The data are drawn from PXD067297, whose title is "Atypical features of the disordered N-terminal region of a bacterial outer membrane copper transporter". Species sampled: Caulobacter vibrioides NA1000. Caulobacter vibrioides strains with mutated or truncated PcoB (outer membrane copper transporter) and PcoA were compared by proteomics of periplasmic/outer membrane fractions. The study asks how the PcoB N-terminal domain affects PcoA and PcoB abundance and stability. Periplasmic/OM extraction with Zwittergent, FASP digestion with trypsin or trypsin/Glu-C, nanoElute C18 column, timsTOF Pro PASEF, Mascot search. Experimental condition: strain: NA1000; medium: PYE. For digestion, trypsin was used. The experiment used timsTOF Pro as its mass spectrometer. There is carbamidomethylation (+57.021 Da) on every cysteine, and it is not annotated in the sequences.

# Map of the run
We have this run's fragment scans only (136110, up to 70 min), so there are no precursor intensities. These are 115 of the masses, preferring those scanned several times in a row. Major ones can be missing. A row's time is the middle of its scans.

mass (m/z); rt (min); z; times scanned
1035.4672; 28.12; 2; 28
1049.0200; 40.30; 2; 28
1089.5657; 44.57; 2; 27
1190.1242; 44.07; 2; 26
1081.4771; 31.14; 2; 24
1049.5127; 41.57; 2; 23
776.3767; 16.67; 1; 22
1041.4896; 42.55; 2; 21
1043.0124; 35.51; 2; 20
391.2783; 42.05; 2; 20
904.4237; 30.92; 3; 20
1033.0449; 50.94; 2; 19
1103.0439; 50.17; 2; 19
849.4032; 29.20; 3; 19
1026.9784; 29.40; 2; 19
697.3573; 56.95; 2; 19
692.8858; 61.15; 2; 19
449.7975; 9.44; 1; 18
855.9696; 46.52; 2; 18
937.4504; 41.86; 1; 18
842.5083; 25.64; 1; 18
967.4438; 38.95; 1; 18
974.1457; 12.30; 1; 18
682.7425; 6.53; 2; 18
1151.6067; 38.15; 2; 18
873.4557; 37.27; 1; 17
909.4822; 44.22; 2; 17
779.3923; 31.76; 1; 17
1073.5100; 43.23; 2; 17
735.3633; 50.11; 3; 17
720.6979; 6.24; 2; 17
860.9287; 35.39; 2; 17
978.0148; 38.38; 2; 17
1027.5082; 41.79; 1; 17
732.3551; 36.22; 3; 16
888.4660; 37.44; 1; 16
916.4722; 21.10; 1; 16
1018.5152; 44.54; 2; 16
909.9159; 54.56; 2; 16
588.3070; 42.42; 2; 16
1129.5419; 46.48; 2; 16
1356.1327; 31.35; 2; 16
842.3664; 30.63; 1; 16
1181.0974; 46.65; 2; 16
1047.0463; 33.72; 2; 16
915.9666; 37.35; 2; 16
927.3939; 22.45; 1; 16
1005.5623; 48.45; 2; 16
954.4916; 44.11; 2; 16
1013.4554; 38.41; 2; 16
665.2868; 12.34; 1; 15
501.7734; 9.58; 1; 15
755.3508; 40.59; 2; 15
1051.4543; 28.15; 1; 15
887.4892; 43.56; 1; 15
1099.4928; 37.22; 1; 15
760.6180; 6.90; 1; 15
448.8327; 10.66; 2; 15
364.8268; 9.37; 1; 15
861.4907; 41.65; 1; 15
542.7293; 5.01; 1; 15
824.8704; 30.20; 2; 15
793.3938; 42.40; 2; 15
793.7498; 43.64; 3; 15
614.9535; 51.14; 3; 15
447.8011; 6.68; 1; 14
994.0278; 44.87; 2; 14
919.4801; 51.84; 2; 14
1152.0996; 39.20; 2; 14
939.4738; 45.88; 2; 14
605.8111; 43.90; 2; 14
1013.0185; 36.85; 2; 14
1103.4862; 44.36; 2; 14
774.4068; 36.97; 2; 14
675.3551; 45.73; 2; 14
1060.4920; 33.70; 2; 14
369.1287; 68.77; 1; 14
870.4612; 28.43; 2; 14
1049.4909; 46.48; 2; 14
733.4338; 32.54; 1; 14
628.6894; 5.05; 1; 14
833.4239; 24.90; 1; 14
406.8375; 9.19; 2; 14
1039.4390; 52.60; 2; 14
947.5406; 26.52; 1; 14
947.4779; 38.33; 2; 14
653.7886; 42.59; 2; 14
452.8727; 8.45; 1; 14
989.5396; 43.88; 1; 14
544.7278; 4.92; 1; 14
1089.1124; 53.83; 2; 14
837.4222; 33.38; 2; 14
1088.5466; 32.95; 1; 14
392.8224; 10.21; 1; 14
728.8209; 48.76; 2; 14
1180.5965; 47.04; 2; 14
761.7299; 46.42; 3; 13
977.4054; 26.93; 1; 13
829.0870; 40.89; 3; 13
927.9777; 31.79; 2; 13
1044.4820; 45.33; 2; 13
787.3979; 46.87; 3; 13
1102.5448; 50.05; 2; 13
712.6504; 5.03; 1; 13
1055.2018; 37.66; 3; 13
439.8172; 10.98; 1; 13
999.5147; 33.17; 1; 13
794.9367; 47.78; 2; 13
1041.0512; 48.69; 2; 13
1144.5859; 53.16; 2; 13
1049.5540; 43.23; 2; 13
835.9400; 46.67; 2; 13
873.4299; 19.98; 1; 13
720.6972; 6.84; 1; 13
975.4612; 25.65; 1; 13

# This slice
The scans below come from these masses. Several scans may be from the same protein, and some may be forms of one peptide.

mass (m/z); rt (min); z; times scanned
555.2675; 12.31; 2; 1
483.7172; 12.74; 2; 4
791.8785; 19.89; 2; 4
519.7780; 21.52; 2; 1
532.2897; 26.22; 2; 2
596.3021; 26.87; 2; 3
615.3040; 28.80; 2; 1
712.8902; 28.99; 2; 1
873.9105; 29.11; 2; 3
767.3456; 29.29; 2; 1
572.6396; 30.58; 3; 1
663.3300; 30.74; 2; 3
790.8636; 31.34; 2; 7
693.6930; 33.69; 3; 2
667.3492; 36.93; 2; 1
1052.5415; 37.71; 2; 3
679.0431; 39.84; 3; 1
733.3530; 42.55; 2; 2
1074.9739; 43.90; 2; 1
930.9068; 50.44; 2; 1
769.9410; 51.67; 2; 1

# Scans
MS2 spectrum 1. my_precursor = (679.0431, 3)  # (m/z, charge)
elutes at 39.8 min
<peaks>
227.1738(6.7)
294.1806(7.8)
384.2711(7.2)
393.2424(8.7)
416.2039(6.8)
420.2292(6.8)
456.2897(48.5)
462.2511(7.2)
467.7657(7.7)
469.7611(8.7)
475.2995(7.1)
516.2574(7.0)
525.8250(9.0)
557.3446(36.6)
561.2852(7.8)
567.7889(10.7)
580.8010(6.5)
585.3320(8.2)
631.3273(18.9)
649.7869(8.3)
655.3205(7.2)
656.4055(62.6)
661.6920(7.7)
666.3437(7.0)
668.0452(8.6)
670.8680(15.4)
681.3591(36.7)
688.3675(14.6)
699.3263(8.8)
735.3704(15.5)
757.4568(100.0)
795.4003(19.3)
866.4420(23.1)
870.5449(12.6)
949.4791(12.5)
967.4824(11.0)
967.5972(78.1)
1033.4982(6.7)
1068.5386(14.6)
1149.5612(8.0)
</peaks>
Proposed peptide: IKDQFYATTPITVTPAIR, confident
From: TonB-dependent outer membrane receptor (CCNA_01149, A0A0H3C8R7)
Assignments:
456.29,y4
475.30,y9-H2O^2
525.83,y10-H2O^2
557.34,y5
631.33,b11-NH3^2
656.41,y6
681.36,b12-H2O^2
757.46,y7
795.40,b6
866.44,b7
870.54,y8
949.48,b8-H2O
967.48,b8
967.60,y9
1068.54,b9

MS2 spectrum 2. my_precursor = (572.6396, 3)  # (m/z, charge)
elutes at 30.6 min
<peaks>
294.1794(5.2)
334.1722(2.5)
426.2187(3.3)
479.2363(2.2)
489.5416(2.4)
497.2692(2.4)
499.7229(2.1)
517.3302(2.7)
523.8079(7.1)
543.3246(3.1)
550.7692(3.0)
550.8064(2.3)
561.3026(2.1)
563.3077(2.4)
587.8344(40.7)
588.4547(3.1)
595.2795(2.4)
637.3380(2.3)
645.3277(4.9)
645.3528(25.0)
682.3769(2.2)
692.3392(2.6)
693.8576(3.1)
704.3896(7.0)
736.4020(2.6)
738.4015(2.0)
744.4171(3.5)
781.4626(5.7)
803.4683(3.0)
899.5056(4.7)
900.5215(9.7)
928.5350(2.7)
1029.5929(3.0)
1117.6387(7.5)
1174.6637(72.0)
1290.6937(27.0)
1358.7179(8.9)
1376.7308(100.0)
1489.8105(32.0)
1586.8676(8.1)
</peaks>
Proposed peptide: EPISDGATFVRPASLR, confident
From: TonB-dependent outer membrane receptor (CCNA_01149, A0A0H3C8R7)
Assignments:
523.81,y9^2
543.32,y5
550.81,y10-NH3^2
587.83,y11^2
645.35,y12^2
736.40,y14-H2O^2
781.46,y7-NH3
928.54,y8-NH3
1029.59,y9-NH3
1117.64,y10
1174.66,y11
1358.72,y13-H2O
1376.73,y13
1489.81,y14
1586.87,y15

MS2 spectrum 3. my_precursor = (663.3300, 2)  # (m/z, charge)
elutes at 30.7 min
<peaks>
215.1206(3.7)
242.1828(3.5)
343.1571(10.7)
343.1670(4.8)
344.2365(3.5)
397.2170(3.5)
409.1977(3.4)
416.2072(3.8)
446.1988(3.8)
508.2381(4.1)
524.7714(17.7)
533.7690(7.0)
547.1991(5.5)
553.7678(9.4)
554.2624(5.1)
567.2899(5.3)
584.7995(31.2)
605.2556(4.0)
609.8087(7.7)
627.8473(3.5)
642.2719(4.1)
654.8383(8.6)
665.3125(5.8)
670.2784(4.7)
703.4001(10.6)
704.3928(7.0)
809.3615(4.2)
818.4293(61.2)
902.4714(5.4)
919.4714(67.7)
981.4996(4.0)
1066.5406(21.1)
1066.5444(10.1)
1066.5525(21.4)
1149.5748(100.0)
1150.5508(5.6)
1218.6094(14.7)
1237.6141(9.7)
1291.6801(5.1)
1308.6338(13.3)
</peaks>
Proposed peptide: ASTFTDTNDILK, probable
From: TonB-dependent outer membrane receptor (CCNA_01149, A0A0H3C8R7)
Assignments:
508.24,b5
524.77,y9-H2O^2
533.77,y9^2
605.26,b6-H2O
703.40,y6
818.43,y7
919.47,y8
1066.54,y9
1149.57,y10-H2O
1150.55,y10-NH3
1237.61,y11-NH3

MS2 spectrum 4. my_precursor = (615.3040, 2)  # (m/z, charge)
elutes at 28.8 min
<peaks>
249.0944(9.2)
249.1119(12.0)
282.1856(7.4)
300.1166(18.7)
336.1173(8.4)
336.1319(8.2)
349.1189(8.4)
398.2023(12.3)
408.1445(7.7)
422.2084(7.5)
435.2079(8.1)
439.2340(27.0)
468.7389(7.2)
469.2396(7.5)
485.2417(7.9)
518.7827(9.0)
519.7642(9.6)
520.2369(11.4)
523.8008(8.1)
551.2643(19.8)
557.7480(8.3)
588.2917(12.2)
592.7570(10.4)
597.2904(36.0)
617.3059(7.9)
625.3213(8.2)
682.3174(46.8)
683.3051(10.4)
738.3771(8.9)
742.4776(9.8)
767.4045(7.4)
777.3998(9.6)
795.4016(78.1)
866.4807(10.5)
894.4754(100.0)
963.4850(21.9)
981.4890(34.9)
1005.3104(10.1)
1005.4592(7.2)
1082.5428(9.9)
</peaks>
Proposed peptide: KFYDGALVSTE, confident
From: TonB-dependent outer membrane receptor (CCNA_01149, A0A0H3C8R7)
Assignments:
249.11,y2
336.12,internal YDG
398.20,b7^2
422.21,b3-NH3
435.21,y4
439.23,b3
682.32,b6
767.40,a7
777.40,b7-H2O
795.40,b7
866.48,a8
894.48,b8
963.49,b9-H2O
981.49,b9
1082.54,b10

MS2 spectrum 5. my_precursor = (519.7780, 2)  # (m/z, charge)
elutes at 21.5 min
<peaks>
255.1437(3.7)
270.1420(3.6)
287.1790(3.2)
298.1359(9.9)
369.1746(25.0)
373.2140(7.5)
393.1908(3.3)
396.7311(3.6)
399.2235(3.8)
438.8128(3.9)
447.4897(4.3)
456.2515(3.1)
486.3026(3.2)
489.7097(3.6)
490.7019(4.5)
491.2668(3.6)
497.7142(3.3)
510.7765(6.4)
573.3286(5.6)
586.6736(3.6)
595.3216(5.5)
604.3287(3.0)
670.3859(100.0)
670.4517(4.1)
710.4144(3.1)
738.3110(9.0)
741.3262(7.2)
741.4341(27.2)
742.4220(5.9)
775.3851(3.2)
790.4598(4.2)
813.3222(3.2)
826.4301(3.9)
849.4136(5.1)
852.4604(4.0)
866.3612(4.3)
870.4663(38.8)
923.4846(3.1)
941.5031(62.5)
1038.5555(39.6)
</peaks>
Proposed peptide: PAEAPSITPR, confident
From: Probable cytosol aminopeptidase (pepA, A0A0H3C759)
Assignments:
255.14,y2-NH3
270.14,a3
298.14,b3
369.17,b4
373.21,y3
399.22,internal PSIT
486.30,y4
510.78,precursor-H2O^2
573.33,y5
670.39,y6
741.43,y7
852.46,y8-H2O
870.47,y8
923.48,y9-H2O
941.50,y9
1038.56,precursor

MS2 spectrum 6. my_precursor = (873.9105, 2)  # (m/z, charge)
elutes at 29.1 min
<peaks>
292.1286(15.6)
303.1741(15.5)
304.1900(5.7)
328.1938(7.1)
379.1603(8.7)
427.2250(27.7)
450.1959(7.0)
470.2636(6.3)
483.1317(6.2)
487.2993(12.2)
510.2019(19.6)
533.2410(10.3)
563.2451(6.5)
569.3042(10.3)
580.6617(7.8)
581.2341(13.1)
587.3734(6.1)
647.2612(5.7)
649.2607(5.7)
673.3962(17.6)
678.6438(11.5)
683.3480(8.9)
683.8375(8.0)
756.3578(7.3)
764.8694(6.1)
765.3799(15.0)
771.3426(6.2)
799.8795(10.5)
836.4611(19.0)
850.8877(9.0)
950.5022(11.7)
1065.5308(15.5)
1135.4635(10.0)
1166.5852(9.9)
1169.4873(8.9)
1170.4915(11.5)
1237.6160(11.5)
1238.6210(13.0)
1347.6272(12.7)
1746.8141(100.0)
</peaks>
Proposed peptide: MSYQATDNYSVAIGAR, confident
From: TonB-dependent outer membrane receptor (CCNA_01149, A0A0H3C8R7)
Assignments:
303.17,y3
379.16,internal SYQ
450.20,internal SYQA
470.26,y5-NH3
487.30,y5
510.20,b4
581.23,b5
673.40,y7
683.35,y13^2
756.36,y14-NH3^2
764.87,y14^2
799.88,y15-NH3^2
836.46,y8
950.50,y9
1065.53,y10
1166.59,y11
1237.62,y12
1238.62,y12 isotope
1746.81,precursor

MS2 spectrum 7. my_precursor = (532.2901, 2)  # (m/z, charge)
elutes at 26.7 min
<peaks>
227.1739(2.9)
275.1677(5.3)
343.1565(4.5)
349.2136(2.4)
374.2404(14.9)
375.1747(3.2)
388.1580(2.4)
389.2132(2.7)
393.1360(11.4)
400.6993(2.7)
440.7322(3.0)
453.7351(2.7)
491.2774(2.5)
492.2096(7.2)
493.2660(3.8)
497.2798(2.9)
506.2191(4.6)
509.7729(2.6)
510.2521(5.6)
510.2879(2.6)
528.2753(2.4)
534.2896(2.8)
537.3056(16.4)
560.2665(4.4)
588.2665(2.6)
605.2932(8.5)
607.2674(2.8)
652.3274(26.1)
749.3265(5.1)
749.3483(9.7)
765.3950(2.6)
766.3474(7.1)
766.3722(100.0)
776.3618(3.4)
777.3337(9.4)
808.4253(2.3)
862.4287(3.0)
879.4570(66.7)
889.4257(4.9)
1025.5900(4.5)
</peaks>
Proposed peptide: ALINDYVQK, confident
From: TonB-dependent outer membrane receptor (CCNA_01149, A0A0H3C8R7)
Assignments:
227.17,internal LI
275.17,y2
374.24,y3
375.17,y6-NH3^2
492.21,internal NDYV
510.25,b5-NH3
537.31,y4
652.33,y5
749.35,y6-NH3
766.37,y6
862.43,y7-NH3
879.46,y7

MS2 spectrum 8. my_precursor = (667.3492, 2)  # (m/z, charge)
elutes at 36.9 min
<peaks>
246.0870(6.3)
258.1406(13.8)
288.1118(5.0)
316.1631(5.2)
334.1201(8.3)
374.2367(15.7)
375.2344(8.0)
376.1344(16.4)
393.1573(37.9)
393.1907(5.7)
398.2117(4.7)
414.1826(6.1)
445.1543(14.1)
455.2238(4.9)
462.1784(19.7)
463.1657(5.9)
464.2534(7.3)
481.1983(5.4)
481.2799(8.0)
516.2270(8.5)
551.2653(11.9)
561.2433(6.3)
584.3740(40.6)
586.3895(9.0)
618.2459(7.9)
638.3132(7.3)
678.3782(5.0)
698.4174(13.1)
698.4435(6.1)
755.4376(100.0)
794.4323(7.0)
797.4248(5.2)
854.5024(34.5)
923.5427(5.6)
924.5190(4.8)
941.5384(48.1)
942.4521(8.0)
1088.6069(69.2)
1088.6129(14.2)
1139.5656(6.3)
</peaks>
Proposed peptide: NMFSVGNPIVQK, confident
From: TonB-dependent outer membrane receptor (CCNA_01149, A0A0H3C8R7)
Assignments:
246.09,b2
258.14,y2-NH3
374.24,y3
376.13,b3-NH3
393.16,b3
462.18,b4-H2O
463.17,b4-NH3
561.24,b5-H2O
584.37,y5
698.42,y6
755.44,y7
854.50,y8
924.52,y9-NH3
941.54,y9
942.45,b9-H2O
1088.61,y10

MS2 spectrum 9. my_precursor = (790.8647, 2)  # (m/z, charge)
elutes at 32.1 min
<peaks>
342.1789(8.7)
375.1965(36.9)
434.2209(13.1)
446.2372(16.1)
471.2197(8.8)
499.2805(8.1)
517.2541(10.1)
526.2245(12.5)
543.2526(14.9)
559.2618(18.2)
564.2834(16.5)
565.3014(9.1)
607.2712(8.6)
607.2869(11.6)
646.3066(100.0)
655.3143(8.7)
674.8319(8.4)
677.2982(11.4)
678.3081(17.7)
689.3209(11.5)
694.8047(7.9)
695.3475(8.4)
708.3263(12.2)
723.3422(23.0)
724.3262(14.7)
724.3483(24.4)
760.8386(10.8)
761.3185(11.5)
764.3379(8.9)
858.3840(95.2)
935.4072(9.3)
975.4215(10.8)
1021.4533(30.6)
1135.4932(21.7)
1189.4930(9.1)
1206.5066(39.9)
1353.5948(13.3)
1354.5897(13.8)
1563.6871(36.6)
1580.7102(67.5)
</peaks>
Proposed peptide: NLFANYPDPDKTGE, confident
From: TonB-dependent outer membrane receptor (CCNA_01149, A0A0H3C8R7)
Assignments:
375.20,b3
434.22,y4
446.24,b4
543.25,b5-NH3
646.31,y6
677.30,y12^2
695.35,a6
708.33,b13-H2O^2
723.34,b6
761.32,y7
858.38,y8
935.41,b8
1021.45,y9
1135.49,y10
1189.49,y11-NH3
1206.51,y11
1353.59,y12
1354.59,y12 isotope
1580.71,precursor

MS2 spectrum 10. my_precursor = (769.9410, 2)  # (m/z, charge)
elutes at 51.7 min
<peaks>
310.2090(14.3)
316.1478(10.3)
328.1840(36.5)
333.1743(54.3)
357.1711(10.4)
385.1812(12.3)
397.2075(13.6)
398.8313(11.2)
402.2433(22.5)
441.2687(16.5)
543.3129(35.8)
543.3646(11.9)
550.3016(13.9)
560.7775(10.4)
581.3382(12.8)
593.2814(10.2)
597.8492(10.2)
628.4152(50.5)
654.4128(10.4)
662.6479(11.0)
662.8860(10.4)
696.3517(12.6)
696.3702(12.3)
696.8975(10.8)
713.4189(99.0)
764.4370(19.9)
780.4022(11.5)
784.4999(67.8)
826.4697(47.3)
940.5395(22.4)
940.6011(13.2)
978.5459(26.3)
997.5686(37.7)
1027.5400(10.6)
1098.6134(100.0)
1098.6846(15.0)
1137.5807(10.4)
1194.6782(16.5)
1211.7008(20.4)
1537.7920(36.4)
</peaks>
Proposed peptide: DVLLTGNLGLPIGEK, confident
From: TonB-dependent outer membrane receptor (CCNA_01149, A0A0H3C8R7)
Assignments:
316.15,y3-NH3
328.18,b3
333.17,y3
397.21,internal PIGE
441.27,b4
543.31,y5
581.34,b6-H2O
597.85,y12-NH3^2
662.89,y13^2
696.35,b7-NH3
713.42,y7
826.47,b8
940.54,y9
978.55,b10-H2O
997.57,y10
1098.61,y11
1194.68,y12-NH3
1211.70,y12

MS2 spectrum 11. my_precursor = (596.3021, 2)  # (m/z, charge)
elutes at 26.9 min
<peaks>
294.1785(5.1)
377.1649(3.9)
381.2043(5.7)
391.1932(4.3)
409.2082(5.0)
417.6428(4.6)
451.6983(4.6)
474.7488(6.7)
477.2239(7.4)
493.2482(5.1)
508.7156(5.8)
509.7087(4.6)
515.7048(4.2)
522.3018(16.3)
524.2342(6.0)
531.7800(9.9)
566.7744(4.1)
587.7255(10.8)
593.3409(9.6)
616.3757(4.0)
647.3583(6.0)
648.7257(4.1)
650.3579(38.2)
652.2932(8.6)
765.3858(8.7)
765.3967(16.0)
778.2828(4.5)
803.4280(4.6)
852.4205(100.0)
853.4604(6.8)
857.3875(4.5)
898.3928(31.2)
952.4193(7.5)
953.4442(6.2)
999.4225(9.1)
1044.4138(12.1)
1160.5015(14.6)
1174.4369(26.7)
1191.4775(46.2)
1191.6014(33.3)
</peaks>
Compared with scan 2, the neutral mass is about 524.31 Da lighter. Moved by the same mass: that scan's y10 to 593.34 (y5 here), y11 to 650.36 (y6 here), y13 to 852.42 (y8 here).
Proposed peptide: EPISDGATFVR, confident
From: TonB-dependent outer membrane receptor (CCNA_01149, A0A0H3C8R7)
Assignments:
409.21,b4-H2O
522.30,y4
524.23,b5-H2O
531.78,y10^2
593.34,y5
650.36,y6
652.29,b7-H2O
765.39,y7
852.42,y8
1191.60,precursor

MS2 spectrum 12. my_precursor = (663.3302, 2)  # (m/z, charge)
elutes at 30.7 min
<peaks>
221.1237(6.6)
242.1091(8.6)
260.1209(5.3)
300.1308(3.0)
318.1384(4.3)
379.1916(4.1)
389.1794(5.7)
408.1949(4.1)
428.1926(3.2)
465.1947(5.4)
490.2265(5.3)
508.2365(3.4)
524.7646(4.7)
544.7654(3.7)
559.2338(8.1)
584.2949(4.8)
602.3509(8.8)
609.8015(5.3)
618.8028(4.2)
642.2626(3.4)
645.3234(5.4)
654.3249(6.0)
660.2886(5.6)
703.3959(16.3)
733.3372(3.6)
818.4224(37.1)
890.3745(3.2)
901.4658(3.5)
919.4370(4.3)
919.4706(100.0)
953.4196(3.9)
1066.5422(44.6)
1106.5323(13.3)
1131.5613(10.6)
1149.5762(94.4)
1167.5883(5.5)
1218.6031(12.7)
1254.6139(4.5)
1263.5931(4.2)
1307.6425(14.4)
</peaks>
Same precursor as scan 3 and at about the same time. The peaks in common include that scan's b5, y6, y7, y8 and y9.
Proposed peptide: ASTFTDTNDILK, confident
From: TonB-dependent outer membrane receptor (CCNA_01149, A0A0H3C8R7)
Assignments:
242.11,b3-H2O
260.12,b3
389.18,b4-H2O
465.19,internal TFTD
490.23,b5-H2O
508.24,b5
524.76,y9-H2O^2
584.29,y10^2
602.35,y5
618.80,y11-H2O^2
654.32,precursor-H2O^2
703.40,y6
818.42,y7
901.47,y8-H2O
919.47,y8
1066.54,y9
1149.58,y10-H2O
1167.59,y10
1254.61,y11

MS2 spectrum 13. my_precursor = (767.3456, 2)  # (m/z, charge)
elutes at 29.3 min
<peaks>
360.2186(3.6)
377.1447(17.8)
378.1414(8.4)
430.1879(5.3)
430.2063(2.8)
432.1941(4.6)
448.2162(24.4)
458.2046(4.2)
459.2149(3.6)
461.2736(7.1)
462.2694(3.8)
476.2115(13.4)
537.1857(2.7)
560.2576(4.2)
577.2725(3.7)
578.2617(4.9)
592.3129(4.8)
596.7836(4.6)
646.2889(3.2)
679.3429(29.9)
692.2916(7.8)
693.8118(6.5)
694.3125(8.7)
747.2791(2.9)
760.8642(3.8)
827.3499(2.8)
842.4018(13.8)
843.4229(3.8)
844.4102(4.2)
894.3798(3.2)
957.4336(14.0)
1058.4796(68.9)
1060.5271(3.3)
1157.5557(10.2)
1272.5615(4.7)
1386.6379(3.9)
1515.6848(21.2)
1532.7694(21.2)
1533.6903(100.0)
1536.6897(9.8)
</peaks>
Proposed peptide: FGGDVTDYSMTGGVK, confident
From: TonB-dependent outer membrane receptor (CCNA_01149, A0A0H3C8R7)
Assignments:
360.22,y4
377.14,b4
448.22,a5
458.20,b5-H2O
461.27,y5
476.21,b5
577.27,b6
592.31,y6
679.34,y7
692.29,b7
693.81,y14^2
694.31,y14^2 isotope
842.40,y8
957.43,y9
1058.48,y10
1157.56,y11
1272.56,y12
1386.64,y14
1533.69,precursor

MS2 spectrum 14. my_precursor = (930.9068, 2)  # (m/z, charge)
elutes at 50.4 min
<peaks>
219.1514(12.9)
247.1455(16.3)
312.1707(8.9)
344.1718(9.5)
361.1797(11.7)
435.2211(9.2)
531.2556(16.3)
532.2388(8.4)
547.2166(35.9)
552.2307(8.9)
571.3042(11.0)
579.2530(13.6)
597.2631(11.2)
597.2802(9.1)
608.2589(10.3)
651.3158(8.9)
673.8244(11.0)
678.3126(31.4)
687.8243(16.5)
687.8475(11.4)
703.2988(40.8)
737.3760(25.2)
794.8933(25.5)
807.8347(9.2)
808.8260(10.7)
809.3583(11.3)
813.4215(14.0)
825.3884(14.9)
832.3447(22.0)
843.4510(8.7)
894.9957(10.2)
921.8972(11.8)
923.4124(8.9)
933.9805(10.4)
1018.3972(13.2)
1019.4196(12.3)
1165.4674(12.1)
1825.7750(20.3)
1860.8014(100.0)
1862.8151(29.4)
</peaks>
Proposed peptide: VFSTNFFDAEGVHDFE, probable
From: TonB-dependent outer membrane receptor (CCNA_01149, A0A0H3C8R7)
Assignments:
219.15,a2
247.15,b2
435.22,b4
531.26,b5-H2O
532.24,b5-NH3
547.22,y4
678.31,b6-H2O
703.30,y6
807.83,y14^2
825.39,b7-H2O
832.34,y7
921.90,precursor-H2O^2
1018.40,y9
1165.47,y10
1860.80,precursor

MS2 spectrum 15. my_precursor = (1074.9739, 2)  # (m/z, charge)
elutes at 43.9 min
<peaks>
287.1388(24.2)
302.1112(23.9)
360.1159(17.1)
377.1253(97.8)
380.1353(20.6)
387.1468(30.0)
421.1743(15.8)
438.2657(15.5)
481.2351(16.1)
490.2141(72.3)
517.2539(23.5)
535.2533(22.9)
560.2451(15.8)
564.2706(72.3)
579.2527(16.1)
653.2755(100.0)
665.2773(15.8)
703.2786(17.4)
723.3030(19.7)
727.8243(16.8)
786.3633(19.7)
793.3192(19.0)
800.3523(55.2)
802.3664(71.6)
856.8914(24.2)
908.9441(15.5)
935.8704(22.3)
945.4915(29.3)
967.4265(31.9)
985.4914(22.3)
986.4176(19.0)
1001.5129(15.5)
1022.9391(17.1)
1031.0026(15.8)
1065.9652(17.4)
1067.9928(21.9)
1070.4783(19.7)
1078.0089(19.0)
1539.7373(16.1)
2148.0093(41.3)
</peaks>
Proposed peptide: DSPSGGSLTAQYGQFYLGDGE, probable
From: TonB-dependent outer membrane receptor (CCNA_01149, A0A0H3C8R7)
Assignments:
377.13,y4
387.15,b4
490.21,y5
653.28,y6
800.35,y7
802.37,b9
967.43,y9-H2O
1065.97,precursor-H2O^2

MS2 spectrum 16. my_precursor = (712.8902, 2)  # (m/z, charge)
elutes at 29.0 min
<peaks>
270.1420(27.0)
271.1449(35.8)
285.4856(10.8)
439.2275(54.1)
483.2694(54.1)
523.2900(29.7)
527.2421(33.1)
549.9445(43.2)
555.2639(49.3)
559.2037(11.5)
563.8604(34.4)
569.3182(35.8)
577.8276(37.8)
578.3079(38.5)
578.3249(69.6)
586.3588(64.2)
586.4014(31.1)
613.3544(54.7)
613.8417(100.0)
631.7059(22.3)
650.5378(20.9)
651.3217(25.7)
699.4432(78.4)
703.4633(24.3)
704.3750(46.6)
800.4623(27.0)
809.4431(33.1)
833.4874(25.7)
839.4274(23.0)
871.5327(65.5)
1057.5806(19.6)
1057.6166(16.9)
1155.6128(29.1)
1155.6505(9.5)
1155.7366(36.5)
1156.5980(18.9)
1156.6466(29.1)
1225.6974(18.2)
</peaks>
Proposed peptide: AQAPDAATIPASALK, probable
From: TonB-dependent outer membrane receptor (CCNA_01149, A0A0H3C8R7)
Assignments:
271.14,b3
569.32,y12-NH3^2
577.83,y12^2
586.36,y6
613.35,y13^2
699.44,y7
704.38,precursor-NH3^2
839.43,b9
871.53,y9
1057.58,y11
1225.70,y13

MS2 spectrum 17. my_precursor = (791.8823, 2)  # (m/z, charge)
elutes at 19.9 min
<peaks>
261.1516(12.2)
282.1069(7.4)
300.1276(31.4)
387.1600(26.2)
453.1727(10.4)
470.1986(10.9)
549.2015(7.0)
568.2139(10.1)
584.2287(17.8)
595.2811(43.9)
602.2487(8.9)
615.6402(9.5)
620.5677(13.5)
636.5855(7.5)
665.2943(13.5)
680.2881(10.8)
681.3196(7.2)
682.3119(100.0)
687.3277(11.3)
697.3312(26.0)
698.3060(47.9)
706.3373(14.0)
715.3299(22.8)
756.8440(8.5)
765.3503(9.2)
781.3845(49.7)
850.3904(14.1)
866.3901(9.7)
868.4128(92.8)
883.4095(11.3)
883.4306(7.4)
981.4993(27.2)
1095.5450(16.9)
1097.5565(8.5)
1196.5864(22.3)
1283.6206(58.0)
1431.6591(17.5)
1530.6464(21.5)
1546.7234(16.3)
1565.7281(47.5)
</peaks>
Proposed peptide: NGQSTNLSVSGNYNK, probable
From: TonB-dependent outer membrane receptor (CCNA_01149, A0A0H3C8R7)
Assignments:
261.15,y2
300.13,b3
387.16,b4
470.20,b5-H2O
595.28,y5
602.25,b6
665.29,y6-NH3
682.31,y6
697.33,b7-H2O
698.31,b7-NH3
706.34,y13^2
715.33,b7
781.38,y7
850.39,y8-H2O
868.41,y8
883.43,b9-H2O
981.50,y9
1095.55,y10
1196.59,y11
1283.62,y12

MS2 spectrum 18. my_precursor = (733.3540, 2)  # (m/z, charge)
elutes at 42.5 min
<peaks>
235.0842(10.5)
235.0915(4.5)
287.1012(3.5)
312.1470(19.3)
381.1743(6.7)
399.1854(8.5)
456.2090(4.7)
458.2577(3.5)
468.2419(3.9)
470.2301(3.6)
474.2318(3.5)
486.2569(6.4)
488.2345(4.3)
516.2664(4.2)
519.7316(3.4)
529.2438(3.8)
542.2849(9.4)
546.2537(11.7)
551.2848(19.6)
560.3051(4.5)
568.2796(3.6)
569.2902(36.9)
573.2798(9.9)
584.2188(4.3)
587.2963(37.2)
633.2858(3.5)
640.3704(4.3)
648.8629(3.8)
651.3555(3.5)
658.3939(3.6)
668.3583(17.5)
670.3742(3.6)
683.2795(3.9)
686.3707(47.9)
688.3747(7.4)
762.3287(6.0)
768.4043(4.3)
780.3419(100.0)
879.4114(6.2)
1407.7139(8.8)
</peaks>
Proposed peptide: TVLDSAVPVDSFSE, probable
From: TonB-dependent outer membrane receptor (CCNA_01149, A0A0H3C8R7)
Assignments:
235.09,y2
399.19,internal PVDS
516.27,b5
546.25,internal PVDSF
569.29,b6-H2O
584.22,y5
587.30,b6
633.29,internal PVDSFS
668.36,b7-H2O
683.28,y6
686.37,b7
762.33,y7-H2O
780.34,y7
879.41,y8

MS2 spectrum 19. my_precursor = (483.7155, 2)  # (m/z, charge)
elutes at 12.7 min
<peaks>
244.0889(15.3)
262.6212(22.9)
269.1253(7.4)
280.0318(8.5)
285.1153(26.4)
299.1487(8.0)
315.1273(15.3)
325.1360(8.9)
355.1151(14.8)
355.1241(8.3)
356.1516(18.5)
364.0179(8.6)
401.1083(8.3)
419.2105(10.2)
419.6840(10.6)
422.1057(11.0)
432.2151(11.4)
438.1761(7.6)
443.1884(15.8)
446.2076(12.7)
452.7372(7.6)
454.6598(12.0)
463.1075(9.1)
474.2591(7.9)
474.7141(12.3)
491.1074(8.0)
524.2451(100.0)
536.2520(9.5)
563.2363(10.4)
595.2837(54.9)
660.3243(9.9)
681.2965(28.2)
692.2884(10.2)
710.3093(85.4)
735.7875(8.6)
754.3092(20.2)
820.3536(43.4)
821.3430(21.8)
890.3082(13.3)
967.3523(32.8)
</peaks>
Proposed peptide: GAQDAPAAHE, confident
From: Zinc-finger pilus regulatory protein ZitP (zitP, A0A0H3CAB7)
Assignments:
285.12,y2
315.13,internal AQD
355.12,b4-NH3
356.15,y3
419.68,y8^2
443.19,b5
446.21,y9-H2O^2
474.71,precursor-H2O^2
524.25,y5
595.28,y6
692.29,y7-H2O
710.31,y7
820.35,y8-H2O
821.34,y8-NH3

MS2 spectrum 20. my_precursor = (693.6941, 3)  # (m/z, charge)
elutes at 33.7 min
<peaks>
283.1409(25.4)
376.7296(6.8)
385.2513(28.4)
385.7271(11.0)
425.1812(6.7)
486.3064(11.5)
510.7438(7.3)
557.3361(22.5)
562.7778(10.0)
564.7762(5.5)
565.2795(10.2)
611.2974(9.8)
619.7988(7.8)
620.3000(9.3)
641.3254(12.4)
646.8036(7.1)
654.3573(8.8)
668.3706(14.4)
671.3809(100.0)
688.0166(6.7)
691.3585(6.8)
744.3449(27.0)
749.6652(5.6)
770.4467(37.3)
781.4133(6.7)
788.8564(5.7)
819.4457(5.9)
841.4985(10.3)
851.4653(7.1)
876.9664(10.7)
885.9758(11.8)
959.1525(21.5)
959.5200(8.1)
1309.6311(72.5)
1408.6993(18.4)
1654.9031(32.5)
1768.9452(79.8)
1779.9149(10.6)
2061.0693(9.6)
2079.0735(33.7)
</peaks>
Proposed peptide: YFNYRPPVSNAVNATPIR, confident
From: TonB-dependent outer membrane receptor (CCNA_01149, A0A0H3C8R7)
Assignments:
283.14,a2
385.25,y3
385.73,y7^2
425.18,b3
486.31,y4
510.74,b8-NH3^2
557.34,y5
562.78,b9^2
619.80,b10^2
620.30,b10^2 isotope
646.80,b11-NH3^2
654.36,y6-NH3
668.37,y13^2
671.38,y6
688.02,precursor-NH3^3
744.34,b5
770.45,y7
819.45,y15-NH3^2
1309.63,b11
1408.70,b12
1654.90,y15
1768.95,y16
2079.07,precursor

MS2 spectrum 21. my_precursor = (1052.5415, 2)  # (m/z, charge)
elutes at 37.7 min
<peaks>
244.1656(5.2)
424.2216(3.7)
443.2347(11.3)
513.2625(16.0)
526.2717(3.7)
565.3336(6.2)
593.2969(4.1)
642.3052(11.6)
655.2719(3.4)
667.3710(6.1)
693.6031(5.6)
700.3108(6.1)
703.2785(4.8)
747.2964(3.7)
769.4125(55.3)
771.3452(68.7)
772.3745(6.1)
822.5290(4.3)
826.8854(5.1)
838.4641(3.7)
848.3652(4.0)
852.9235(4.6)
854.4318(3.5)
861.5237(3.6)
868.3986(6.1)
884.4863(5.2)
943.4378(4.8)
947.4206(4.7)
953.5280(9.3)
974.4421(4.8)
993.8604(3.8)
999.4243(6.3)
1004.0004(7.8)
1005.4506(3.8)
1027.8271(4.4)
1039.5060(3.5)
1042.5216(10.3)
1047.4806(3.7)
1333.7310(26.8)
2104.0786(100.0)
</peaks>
Proposed peptide: AVAAEAEEPPVSALPGEELPK, probable
From: Zinc-finger pilus regulatory protein ZitP (zitP, A0A0H3CAB7)
Assignments:
244.17,y2
424.22,b5-H2O
513.26,b6
565.33,internal PPVSAL
642.31,b7
667.37,y13^2
769.41,y7
771.35,b8
868.40,b9
953.53,y9
1333.73,y13
2104.08,precursor

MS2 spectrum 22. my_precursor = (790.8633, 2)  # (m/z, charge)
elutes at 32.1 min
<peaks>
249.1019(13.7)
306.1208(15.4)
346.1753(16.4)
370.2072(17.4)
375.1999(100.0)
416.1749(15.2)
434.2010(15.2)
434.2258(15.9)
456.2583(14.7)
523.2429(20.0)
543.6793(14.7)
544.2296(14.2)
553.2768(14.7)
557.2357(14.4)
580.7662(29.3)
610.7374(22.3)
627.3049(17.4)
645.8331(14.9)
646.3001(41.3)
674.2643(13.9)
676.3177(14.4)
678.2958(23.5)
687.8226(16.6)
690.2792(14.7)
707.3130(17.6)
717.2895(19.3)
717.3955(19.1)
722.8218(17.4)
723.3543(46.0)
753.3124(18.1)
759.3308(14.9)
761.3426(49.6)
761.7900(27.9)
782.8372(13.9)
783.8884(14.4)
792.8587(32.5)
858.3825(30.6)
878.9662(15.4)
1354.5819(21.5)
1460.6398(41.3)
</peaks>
Same precursor as scan 9 and at about the same time. The peaks in common include scan 9's b3, b6, y4, y6 and y8.
Proposed peptide: NLFANYPDPDKTGE, likely
From: TonB-dependent outer membrane receptor (CCNA_01149, A0A0H3C8R7), if the peptide is right
Assignments:
375.20,b3
434.23,y4
646.30,y6
723.35,b6
761.34,y7
858.38,y8

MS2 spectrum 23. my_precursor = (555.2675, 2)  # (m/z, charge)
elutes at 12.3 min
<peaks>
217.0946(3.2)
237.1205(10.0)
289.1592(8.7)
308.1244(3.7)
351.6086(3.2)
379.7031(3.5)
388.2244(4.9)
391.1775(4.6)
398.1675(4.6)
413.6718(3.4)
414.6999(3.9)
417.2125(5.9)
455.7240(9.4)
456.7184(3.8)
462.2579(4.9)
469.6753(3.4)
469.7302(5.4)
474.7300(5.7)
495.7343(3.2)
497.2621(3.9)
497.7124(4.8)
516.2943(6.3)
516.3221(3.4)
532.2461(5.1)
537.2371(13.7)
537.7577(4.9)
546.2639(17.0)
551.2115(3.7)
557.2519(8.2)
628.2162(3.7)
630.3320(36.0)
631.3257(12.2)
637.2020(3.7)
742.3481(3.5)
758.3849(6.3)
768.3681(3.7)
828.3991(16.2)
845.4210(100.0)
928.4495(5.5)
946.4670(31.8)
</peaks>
Proposed peptide: YTSQNQVNR, confident
From: TonB-dependent outer membrane receptor (CCNA_01149, A0A0H3C8R7)
Assignments:
237.12,a2
289.16,y2
379.70,y6^2
388.22,y3
414.70,y7-NH3^2
516.29,y4
546.26,precursor-H2O^2
630.33,y5
758.38,y6
828.40,y7-NH3
845.42,y7
928.45,y8-H2O
946.47,y8

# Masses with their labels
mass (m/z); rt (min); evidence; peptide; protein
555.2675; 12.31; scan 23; YTSQNQVNR; TonB-dependent outer membrane receptor (A0A0H3C8R7)
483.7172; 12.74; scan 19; GAQDAPAAHE; zitP
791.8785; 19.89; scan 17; NGQSTNLSVSGNYNK; TonB-dependent outer membrane receptor (A0A0H3C8R7)
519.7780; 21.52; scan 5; PAEAPSITPR; pepA
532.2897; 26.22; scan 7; ALINDYVQK; TonB-dependent outer membrane receptor (A0A0H3C8R7)
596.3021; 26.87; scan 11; EPISDGATFVR; TonB-dependent outer membrane receptor (A0A0H3C8R7)
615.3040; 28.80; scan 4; KFYDGALVSTE; TonB-dependent outer membrane receptor (A0A0H3C8R7)
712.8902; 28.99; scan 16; AQAPDAATIPASALK; TonB-dependent outer membrane receptor (A0A0H3C8R7)
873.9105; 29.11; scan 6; MSYQATDNYSVAIGAR; TonB-dependent outer membrane receptor (A0A0H3C8R7)
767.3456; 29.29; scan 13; FGGDVTDYSMTGGVK; TonB-dependent outer membrane receptor (A0A0H3C8R7)
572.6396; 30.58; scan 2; EPISDGATFVRPASLR; TonB-dependent outer membrane receptor (A0A0H3C8R7)
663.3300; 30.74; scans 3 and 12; ASTFTDTNDILK; TonB-dependent outer membrane receptor (A0A0H3C8R7)
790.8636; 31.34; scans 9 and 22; NLFANYPDPDKTGE; TonB-dependent outer membrane receptor (A0A0H3C8R7)
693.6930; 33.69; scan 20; YFNYRPPVSNAVNATPIR; TonB-dependent outer membrane receptor (A0A0H3C8R7)
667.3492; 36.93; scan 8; NMFSVGNPIVQK; TonB-dependent outer membrane receptor (A0A0H3C8R7)
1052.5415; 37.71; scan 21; AVAAEAEEPPVSALPGEELPK; zitP
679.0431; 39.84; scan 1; IKDQFYATTPITVTPAIR; TonB-dependent outer membrane receptor (A0A0H3C8R7)
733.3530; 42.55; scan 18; TVLDSAVPVDSFSE; TonB-dependent outer membrane receptor (A0A0H3C8R7)
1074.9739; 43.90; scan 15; DSPSGGSLTAQYGQFYLGDGE; TonB-dependent outer membrane receptor (A0A0H3C8R7)
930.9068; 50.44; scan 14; VFSTNFFDAEGVHDFE; TonB-dependent outer membrane receptor (A0A0H3C8R7)
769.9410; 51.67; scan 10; DVLLTGNLGLPIGEK; TonB-dependent outer membrane receptor (A0A0H3C8R7)

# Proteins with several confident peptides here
- Scans 1, 2, 3, 4, 6, 7, 8, 9, 10, 11, 12, 13, 14, 15, 16, 17, 18, 20 and 23: 18 peptides of TonB-dependent outer membrane receptor (CCNA_01149, A0A0H3C8R7). These scans cover residues 61-74, 79-90, 101-116, 145-159, 187-222, 231-239, 269-277, 316-333, 354-368, 407-417, 670-687, 730-744, 750-765, 798-809 and 820-849 of its 878 residues. Scan 22 may belong here too.
- Scans 19 and 21: 2 peptides of Zinc-finger pilus regulatory protein ZitP (zitP, A0A0H3CAB7). These scans cover residues 78-98 and 283-292 of its 319 residues.